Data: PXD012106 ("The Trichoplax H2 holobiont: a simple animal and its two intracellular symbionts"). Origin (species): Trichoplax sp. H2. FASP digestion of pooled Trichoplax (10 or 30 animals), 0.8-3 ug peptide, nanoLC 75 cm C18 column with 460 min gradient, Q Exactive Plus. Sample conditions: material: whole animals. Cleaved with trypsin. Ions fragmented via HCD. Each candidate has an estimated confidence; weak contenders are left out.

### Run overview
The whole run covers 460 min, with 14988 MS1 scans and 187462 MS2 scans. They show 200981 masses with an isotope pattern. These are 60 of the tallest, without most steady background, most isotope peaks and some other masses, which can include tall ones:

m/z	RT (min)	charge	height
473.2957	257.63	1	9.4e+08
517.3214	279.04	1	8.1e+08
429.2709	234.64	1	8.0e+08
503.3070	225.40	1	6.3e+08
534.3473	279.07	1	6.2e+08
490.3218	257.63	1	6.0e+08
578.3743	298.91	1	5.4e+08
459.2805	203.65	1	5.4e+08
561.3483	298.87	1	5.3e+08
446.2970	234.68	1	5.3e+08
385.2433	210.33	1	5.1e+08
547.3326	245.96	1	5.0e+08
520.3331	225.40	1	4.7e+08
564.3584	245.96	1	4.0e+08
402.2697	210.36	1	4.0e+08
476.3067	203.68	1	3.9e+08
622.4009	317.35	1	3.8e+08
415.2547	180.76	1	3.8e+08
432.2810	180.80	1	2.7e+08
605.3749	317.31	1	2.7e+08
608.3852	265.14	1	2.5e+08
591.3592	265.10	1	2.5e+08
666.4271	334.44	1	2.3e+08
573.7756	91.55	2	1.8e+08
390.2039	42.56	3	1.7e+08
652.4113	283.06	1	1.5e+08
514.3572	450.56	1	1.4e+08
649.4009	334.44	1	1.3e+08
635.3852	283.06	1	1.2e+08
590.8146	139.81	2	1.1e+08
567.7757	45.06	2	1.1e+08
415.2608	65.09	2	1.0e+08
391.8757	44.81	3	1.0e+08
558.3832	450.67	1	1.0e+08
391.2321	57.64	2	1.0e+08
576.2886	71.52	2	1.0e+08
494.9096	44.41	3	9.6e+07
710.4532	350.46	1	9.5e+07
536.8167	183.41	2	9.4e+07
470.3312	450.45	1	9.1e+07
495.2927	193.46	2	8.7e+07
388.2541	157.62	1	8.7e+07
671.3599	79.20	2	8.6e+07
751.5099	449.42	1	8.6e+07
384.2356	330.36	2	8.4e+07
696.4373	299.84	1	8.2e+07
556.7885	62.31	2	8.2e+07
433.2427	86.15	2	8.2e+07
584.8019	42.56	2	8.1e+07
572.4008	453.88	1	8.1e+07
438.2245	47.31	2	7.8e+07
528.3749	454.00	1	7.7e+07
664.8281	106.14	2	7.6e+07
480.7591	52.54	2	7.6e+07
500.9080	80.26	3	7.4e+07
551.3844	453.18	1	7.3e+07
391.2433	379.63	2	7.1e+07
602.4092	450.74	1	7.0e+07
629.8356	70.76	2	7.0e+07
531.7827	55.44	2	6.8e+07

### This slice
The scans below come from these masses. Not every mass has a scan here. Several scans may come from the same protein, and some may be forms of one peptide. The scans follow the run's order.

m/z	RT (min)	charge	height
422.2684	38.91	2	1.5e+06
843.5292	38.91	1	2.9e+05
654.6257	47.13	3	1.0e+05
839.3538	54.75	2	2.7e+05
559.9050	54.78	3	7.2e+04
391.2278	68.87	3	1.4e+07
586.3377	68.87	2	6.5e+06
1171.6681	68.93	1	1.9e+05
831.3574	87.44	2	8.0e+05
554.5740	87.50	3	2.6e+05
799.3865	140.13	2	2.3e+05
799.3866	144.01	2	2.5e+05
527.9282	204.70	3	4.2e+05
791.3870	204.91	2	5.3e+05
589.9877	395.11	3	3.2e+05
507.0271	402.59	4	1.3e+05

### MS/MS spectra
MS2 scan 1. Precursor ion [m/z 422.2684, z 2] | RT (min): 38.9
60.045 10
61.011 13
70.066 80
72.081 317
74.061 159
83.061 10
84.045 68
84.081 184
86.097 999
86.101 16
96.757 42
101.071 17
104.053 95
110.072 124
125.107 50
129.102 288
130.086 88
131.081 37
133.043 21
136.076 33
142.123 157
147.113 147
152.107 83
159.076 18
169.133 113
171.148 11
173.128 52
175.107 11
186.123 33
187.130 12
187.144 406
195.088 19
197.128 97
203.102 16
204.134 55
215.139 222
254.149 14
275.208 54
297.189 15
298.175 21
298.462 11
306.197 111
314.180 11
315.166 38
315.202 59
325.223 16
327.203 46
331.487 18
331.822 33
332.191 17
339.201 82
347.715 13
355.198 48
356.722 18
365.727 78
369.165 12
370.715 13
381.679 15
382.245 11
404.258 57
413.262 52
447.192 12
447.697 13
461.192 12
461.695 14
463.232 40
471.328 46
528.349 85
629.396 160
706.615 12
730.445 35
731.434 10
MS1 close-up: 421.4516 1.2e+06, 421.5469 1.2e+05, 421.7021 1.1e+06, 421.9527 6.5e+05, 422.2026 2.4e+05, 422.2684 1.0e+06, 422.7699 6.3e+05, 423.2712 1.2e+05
Assignments: imm L/I = 86.097; a2 = 187.144; imm V = 72.081; y1-H2O = 129.102; b2 = 215.139; imm K-NH3 = 84.081; y6 = 629.396; imm T = 74.061; y1 = 147.113; y6-H2O^2 = 306.197; b2-H2O = 197.128; y1-NH3 = 130.086; y5 = 528.349; imm P = 70.066; y7^2 = 365.727; y6^2 = 315.202; y2 = 275.208; precursor-H2O^2 = 413.262; b4-H2O = 355.198; y4 = 471.328; TG-CO internal = 131.081; y7 = 730.445; b3-H2O = 298.175; y7-H2O^2 = 356.722; TG internal = 159.076; PVK internal = 325.223; TT internal = 203.102; GPV internal = 254.149; GPVK internal = 382.245; TT-CO internal = 175.107
Peptide candidates:
  LTTGPVKK - 99%
Source protein: Doublecortin domain-containing protein (TRIADDRAFT_54943, B3RTF1, Trichoplax adhaerens)

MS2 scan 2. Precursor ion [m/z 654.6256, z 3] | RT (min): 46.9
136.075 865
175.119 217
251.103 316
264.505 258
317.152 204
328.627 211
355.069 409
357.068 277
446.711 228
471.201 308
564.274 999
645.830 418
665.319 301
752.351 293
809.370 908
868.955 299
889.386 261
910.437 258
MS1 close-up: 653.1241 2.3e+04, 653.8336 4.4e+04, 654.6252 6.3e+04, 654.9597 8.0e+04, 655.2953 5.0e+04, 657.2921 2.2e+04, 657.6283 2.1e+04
Assignments: y5 = 564.274; y8 = 809.370; imm Y = 136.075; y6 = 665.319; y7 = 752.351; b8 = 889.386; y9 = 910.437; y9-H2O^2 = 446.711; y1 = 175.119
Peptide candidates:
  AGRENM(ox)VDYTGSTSSQSR - 90%
Source protein: Doublecortin domain-containing protein (TRIADDRAFT_54943, B3RTF1, Trichoplax adhaerens)

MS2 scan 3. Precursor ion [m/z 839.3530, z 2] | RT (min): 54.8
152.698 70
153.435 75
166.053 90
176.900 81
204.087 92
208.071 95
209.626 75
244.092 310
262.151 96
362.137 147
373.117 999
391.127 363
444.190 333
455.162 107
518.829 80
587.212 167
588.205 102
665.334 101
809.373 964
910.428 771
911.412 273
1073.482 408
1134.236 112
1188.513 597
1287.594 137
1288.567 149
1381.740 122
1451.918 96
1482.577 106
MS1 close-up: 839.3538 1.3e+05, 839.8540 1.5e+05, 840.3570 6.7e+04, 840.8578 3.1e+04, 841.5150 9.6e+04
Assignments: b3-H2O = 373.117; y8 = 809.373; y9 = 910.428; y11 = 1188.513; y10 = 1073.482; b3 = 391.127; b2 = 244.092; b5-H2O = 587.212; M(ox)VD internal = 362.137; y12 = 1287.594; b5-NH3 = 588.205; y2 = 262.151
Peptide candidates:
  ENM(ox)VDYTGSTSSQSR - 99%
Source protein: Doublecortin domain-containing protein (TRIADDRAFT_54943, B3RTF1, Trichoplax adhaerens)

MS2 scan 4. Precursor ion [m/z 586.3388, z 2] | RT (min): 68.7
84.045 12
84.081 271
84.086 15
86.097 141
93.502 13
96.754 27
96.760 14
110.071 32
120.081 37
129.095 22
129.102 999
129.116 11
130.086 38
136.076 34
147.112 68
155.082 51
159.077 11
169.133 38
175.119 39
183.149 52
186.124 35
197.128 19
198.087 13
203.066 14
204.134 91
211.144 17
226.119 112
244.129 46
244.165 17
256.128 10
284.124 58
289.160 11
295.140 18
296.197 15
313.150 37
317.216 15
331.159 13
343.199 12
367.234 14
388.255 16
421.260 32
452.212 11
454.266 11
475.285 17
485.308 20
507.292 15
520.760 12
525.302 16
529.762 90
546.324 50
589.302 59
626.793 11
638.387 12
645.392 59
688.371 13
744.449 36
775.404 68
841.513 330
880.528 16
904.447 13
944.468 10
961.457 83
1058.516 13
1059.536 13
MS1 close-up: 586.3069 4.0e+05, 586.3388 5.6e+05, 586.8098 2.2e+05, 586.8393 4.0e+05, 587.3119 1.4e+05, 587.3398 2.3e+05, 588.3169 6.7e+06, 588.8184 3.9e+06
Assignments: y1-H2O = 129.102; y9 = 841.513; imm K-NH3 = 84.081; imm L/I = 86.097; y2 = 204.134; y1 = 147.112; y7 = 645.392; y6 = 546.324; y1-NH3 = 130.086; b3-H2O = 313.150; y2-H2O = 186.124; y9^2 = 421.260; y10^2 = 485.308; y5 = 475.285; y4 = 388.255; PVVASA internal = 525.302; y3 = 317.216; PVV internal = 296.197; b2 = 203.066; PVVA internal = 367.234; b3 = 331.159; ASAL internal = 343.199; PVVAS internal = 454.266
Peptide candidates:
  SDKPVVASALGK - 99%
Source protein: Doublecortin domain-containing protein (TRIADDRAFT_54943, B3RTF1, Trichoplax adhaerens)
Looks chimeric with: LPGESVTQANR, charge 2, m/z 586.30; its peaks: y1 = 175.119; b2 = 211.144; y2 = 289.160; y5 = 589.302; y6 = 688.371; y7 = 775.404; y8 = 904.447; y10 = 1058.516

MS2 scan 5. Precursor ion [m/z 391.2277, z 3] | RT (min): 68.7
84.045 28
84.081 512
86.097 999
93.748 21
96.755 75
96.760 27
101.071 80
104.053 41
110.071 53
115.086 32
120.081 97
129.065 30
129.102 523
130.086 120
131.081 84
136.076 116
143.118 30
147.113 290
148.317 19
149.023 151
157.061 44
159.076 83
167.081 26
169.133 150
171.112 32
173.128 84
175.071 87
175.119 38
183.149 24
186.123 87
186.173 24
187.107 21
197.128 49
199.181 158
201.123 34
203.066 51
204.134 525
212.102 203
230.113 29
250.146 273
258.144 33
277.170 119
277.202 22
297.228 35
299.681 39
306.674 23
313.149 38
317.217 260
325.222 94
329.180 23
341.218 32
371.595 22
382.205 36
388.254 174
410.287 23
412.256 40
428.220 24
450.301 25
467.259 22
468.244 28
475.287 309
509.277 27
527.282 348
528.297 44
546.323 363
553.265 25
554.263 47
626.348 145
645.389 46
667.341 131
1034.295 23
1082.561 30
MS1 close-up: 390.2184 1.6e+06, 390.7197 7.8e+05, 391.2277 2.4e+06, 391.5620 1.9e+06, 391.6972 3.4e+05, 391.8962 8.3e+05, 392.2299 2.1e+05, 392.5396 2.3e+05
Same neutral mass as scan 4, at another charge and at about the same time. The peaks in common include that scan's b2, y1, y2, y3, y4, y5, y6 and y7.
Assignments: imm L/I = 86.097; y2 = 204.134; y1-H2O = 129.102; imm K-NH3 = 84.081; y6 = 546.323; b5 = 527.282; y5 = 475.287; y1 = 147.113; y3 = 317.217; ASA-H2O internal = 212.102; y4 = 388.254; PV-CO internal = 169.133; b6 = 626.348; y1-NH3 = 130.086; KPV internal = 325.222; y2-H2O = 186.123; a2 = 175.071; AS-CO internal = 131.081; AS internal = 159.076; b2 = 203.066; PV internal = 197.128; y7 = 645.389; y9-H2O^2 = 412.256; b3-H2O = 313.149; VAS internal = 258.144; VA internal = 171.112; VA-CO internal = 143.118; ASA internal = 230.113; VASA internal = 329.180; y2-NH3 = 187.107
Peptide candidates:
  SDKPVVASALGK - 99%
Source protein: Doublecortin domain-containing protein (TRIADDRAFT_54943, B3RTF1, Trichoplax adhaerens)

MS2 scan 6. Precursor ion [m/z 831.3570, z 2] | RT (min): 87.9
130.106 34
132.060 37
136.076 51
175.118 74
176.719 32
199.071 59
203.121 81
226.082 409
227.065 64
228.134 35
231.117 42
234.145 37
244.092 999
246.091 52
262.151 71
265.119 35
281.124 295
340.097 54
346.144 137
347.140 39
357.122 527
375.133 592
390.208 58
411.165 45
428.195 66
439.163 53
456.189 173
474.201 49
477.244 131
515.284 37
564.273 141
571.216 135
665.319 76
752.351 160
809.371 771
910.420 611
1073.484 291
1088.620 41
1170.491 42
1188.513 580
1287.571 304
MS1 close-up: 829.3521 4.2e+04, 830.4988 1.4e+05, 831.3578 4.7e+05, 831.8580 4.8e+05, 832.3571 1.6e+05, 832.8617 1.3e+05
Relative to scan 3, this peptide measures about 15.99 Da lighter. Recurring here: scan 3's b2, y2, y8, y9, y10, y11 and y12. Shifted by that mass: scan 3's b3 to 375.133.
Assignments: b2 = 244.092; y8 = 809.371; y9 = 910.420; b3 = 375.133; y11 = 1188.513; b3-H2O = 357.122; b2-H2O = 226.082; y12 = 1287.571; y10 = 1073.484; b4-H2O = 456.189; y7 = 752.351; y5 = 564.273; MVD internal = 346.144; b5-H2O = 571.216; y4 = 477.244; MV-CO internal = 203.121; y6 = 665.319; y1 = 175.118; y2 = 262.151; b2-NH3 = 227.065; y3 = 390.208; NM internal = 246.091; imm Y = 136.076; b4 = 474.201; MV internal = 231.117; y11-H2O = 1170.491; a3 = 347.140; YT internal = 265.119
Peptide candidates:
  ENMVDYTGSTSSQSR - 99%
Source protein: Doublecortin domain-containing protein (TRIADDRAFT_54943, B3RTF1, Trichoplax adhaerens)

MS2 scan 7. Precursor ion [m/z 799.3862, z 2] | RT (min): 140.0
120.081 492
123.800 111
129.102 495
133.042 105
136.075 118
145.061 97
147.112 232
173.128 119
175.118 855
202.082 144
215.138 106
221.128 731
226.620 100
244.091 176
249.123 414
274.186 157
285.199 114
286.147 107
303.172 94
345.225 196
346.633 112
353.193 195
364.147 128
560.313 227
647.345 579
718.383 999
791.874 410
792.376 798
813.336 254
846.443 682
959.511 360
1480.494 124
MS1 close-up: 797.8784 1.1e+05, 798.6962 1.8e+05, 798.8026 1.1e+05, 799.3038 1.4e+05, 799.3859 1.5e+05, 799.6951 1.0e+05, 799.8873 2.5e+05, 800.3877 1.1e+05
Assignments: y7 = 718.383; y1 = 175.118; a2 = 221.128; y8 = 846.443; y6 = 647.345; imm F = 120.081; b2 = 249.123; y9 = 959.511; y5 = 560.313; y3 = 345.225; DQ internal = 244.091; y2 = 274.186; b3 = 364.147
Peptide candidates:
  TFDQM(ox)LQASTNAVR - 99%
Source protein: Doublecortin domain-containing protein (TRIADDRAFT_54943, B3RTF1, Trichoplax adhaerens)

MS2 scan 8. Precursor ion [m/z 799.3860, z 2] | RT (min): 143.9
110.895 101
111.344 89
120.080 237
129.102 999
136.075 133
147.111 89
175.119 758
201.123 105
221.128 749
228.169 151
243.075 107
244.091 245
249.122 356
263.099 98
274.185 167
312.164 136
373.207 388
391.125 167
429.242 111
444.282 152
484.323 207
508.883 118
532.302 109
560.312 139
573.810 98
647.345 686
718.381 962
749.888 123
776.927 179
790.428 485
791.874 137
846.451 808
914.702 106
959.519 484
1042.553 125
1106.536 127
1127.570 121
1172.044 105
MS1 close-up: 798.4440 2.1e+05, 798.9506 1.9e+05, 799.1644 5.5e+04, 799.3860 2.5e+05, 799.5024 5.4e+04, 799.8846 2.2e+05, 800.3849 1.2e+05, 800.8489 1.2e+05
Same precursor as scan 7, but 4 min later. Recurring here: scan 7's b2, y1, y2, y5, y6, y7, y8 and y9.
Assignments: y7 = 718.381; y8 = 846.451; y1 = 175.119; a2 = 221.128; y6 = 647.345; y9 = 959.519; b2 = 249.122; DQ internal = 244.091; imm F = 120.080; y2 = 274.185; DQM(ox) internal = 391.125; y5 = 560.312; y10-CH4SO = 1042.553
Peptide candidates:
  TFDQM(ox)LQASTNAVR - 99%
Source protein: Doublecortin domain-containing protein (TRIADDRAFT_54943, B3RTF1, Trichoplax adhaerens)

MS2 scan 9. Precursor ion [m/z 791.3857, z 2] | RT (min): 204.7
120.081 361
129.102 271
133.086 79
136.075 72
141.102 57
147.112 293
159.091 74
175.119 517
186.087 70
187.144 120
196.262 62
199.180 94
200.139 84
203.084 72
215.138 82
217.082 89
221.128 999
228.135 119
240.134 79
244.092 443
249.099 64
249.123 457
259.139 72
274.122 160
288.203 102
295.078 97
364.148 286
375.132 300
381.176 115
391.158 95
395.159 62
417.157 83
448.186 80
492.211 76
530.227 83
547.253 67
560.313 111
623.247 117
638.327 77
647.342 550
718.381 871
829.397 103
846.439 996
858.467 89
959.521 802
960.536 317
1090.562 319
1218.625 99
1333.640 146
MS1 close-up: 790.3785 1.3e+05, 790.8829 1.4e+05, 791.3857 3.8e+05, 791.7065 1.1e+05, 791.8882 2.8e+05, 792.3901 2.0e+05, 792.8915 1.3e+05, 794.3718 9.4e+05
Compared with scan 8, the neutral mass is about 16.00 Da lighter. The peaks in common include that scan's b2, y1, y5, y6, y7, y8 and y9.
Assignments: a2 = 221.128; y8 = 846.439; y7 = 718.381; y9 = 959.521; y6 = 647.342; y1 = 175.119; b2 = 249.123; DQ internal = 244.092; imm F = 120.081; y10 = 1090.562; DQM internal = 375.132; b3 = 364.148; y12 = 1333.640; b5 = 623.247; y5 = 560.313; y11 = 1218.625; FDQ internal = 391.158; b4 = 492.211; NA internal = 186.087
Peptide candidates:
  TFDQMLQASTNAVR - 99%
Source protein: Doublecortin domain-containing protein (TRIADDRAFT_54943, B3RTF1, Trichoplax adhaerens)

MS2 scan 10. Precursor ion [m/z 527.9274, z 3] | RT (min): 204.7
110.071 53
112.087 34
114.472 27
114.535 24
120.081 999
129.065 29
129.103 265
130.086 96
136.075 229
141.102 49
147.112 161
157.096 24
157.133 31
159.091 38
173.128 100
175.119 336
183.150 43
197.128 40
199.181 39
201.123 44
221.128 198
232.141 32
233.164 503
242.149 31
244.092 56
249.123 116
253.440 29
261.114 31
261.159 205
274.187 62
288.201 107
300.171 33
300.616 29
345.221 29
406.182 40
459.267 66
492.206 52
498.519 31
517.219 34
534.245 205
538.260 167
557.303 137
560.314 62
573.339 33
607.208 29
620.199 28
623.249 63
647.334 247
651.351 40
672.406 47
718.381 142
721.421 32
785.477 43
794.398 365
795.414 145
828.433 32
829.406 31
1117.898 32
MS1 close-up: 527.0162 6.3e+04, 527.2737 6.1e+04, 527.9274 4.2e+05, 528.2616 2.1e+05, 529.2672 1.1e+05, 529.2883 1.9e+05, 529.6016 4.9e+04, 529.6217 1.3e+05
Same neutral mass as scan 9, at another charge and at about the same time. Shared peaks include scan 9's b2, b4, b5, y1, y5 and y7.
Assignments: imm F = 120.081; y1 = 175.119; a2 = 221.128; y7 = 718.381; b2 = 249.123; y4 = 459.267; b5 = 623.249; y5 = 560.314; y2 = 274.187; b4 = 492.206; imm R-NH3 = 112.087; y8-H2O = 828.433; y3 = 345.221
Peptide candidates:
  TFDQMLQASTNAVR - 99%
Source protein: Doublecortin domain-containing protein (TRIADDRAFT_54943, B3RTF1, Trichoplax adhaerens)

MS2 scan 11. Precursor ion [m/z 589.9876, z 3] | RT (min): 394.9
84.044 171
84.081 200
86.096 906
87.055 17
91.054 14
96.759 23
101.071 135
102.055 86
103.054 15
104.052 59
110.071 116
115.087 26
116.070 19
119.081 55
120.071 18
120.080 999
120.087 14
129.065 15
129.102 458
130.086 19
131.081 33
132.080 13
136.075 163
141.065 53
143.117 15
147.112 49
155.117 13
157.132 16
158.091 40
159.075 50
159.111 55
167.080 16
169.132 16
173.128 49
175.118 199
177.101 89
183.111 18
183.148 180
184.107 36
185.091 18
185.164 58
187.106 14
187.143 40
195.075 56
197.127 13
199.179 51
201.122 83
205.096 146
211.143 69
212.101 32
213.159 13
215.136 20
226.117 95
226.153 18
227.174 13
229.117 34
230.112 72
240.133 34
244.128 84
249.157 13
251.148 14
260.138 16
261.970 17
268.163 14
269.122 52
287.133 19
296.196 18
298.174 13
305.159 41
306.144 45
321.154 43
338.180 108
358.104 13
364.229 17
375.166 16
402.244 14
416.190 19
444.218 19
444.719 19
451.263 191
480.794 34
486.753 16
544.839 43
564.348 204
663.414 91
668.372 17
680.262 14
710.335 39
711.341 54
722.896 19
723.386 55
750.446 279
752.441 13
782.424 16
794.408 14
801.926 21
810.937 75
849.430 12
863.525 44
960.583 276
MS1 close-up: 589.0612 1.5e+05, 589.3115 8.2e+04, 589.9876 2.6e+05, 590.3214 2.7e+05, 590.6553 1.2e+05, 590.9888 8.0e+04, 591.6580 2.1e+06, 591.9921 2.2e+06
Assignments: imm F = 120.080; imm L/I = 86.096; y6 = 750.446; y8 = 960.583; y4 = 564.348; imm K-NH3 = 84.081; y1 = 175.118; y3 = 451.263; PI-CO internal = 183.148; imm Q-NH3 = 84.044; imm Y = 136.075; b2 = 205.096; imm Q = 101.071; y2 = 338.180; y5 = 663.414; a2 = 177.101; DK internal = 244.128; IS internal = 201.122; y14^2 = 810.937; TQ internal = 230.112; PI internal = 211.143; imm M = 104.052; VI-CO internal = 185.164; SV-CO internal = 159.111; y12-NH3^2 = 723.386; GT-H2O internal = 141.065; GTQ-H2O internal = 269.122; IL-CO internal = 199.179; GT internal = 159.075; IS-CO internal = 173.128; b3 = 306.144; y7 = 863.525; y9^2 = 544.839; y2-NH3 = 321.154; y1-NH3 = 158.091; y8^2 = 480.794; GT-CO internal = 131.081; TQ-H2O internal = 212.101; y14-H2O^2 = 801.926; GTQ internal = 287.133; y12-H2O^2 = 722.896; b4-H2O = 416.190; KP internal = 226.153; IS-H2O internal = 183.111; y13^2 = 782.424; MDK internal = 375.166; SV internal = 187.106; b6 = 680.262; PIS internal = 298.174; IL internal = 227.174; VI internal = 213.159
Peptide candidates:
  FGTQMDKPISVILYR - 99%
Source protein: Doublecortin domain-containing protein (TRIADDRAFT_54943, B3RTF1, Trichoplax adhaerens)

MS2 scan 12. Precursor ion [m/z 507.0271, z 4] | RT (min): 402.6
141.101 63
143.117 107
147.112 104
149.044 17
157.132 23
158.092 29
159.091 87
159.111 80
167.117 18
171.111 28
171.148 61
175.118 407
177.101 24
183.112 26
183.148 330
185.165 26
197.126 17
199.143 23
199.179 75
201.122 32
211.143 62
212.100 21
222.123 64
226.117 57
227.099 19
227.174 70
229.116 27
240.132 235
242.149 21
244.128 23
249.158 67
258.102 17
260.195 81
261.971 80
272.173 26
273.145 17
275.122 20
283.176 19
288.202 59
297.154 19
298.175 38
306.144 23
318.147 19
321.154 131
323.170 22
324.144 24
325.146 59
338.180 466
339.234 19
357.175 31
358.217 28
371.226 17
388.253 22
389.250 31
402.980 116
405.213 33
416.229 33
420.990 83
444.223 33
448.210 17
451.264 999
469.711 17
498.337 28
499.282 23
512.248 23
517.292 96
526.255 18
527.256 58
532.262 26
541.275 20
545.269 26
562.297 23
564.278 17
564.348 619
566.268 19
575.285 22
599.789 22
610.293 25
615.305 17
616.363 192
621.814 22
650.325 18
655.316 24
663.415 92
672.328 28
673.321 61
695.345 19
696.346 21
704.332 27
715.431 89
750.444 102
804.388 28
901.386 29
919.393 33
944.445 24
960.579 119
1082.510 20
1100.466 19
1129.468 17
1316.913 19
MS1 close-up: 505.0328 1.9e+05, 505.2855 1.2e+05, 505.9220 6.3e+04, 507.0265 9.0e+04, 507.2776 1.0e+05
Relative to scan 11, this peptide measures about 257.14 Da heavier. Recurring here: that scan's y1, y2, y3, y4, y5, y6 and y8.
Assignments: y3 = 451.264; y4 = 564.348; y2 = 338.180; y1 = 175.118; PI-CO internal = 183.148; b2-H2O = 240.132; y2-NH3 = 321.154; y8 = 960.579; y6 = 750.444; y5 = 663.415; IL-CO internal = 199.179; IL internal = 227.174; PI internal = 211.143; b6-H2O = 673.321; PIS internal = 298.175; b8-H2O = 919.393; b3 = 405.213; b4-H2O = 444.223; IS internal = 201.122; y1-NH3 = 158.092; IS-H2O internal = 183.112; b5-H2O = 545.269; DK internal = 244.128; FGT internal = 306.144; KPI internal = 339.234
Peptide candidates:
  EKFGTQMDKPISVILYR - 99%
Source protein: Doublecortin domain-containing protein (TRIADDRAFT_54943, B3RTF1, Trichoplax adhaerens)

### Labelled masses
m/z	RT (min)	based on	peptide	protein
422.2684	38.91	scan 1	LTTGPVKK	Doublecortin domain-containing protein (B3RTF1)
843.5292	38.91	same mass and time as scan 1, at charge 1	LTTGPVKK	Doublecortin domain-containing protein (B3RTF1)
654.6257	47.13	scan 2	AGRENM(ox)VDYTGSTSSQSR	Doublecortin domain-containing protein (B3RTF1)
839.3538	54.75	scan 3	ENM(ox)VDYTGSTSSQSR	Doublecortin domain-containing protein (B3RTF1)
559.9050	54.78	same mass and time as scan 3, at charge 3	ENM(ox)VDYTGSTSSQSR	Doublecortin domain-containing protein (B3RTF1)
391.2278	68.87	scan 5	SDKPVVASALGK	Doublecortin domain-containing protein (B3RTF1)
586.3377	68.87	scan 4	SDKPVVASALGK	Doublecortin domain-containing protein (B3RTF1)
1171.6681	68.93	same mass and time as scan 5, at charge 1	SDKPVVASALGK	Doublecortin domain-containing protein (B3RTF1)
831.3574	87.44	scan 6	ENMVDYTGSTSSQSR	Doublecortin domain-containing protein (B3RTF1)
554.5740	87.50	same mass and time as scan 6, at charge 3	ENMVDYTGSTSSQSR	Doublecortin domain-containing protein (B3RTF1)
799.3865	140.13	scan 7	TFDQM(ox)LQASTNAVR	Doublecortin domain-containing protein (B3RTF1)
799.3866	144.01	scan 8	TFDQM(ox)LQASTNAVR	Doublecortin domain-containing protein (B3RTF1)
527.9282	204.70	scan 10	TFDQMLQASTNAVR	Doublecortin domain-containing protein (B3RTF1)
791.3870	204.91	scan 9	TFDQMLQASTNAVR	Doublecortin domain-containing protein (B3RTF1)
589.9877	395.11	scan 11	FGTQMDKPISVILYR	Doublecortin domain-containing protein (B3RTF1)
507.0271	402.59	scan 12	EKFGTQMDKPISVILYR	Doublecortin domain-containing protein (B3RTF1)

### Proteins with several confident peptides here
- Scans 1, 2, 3, 4, 5, 6, 7, 8, 9, 10, 11 and 12: 7 peptides of Doublecortin domain-containing protein (TRIADDRAFT_54943, B3RTF1, Trichoplax adhaerens). These scans cover residues 37-54, 66-94 and 114-135 of its 178 residues.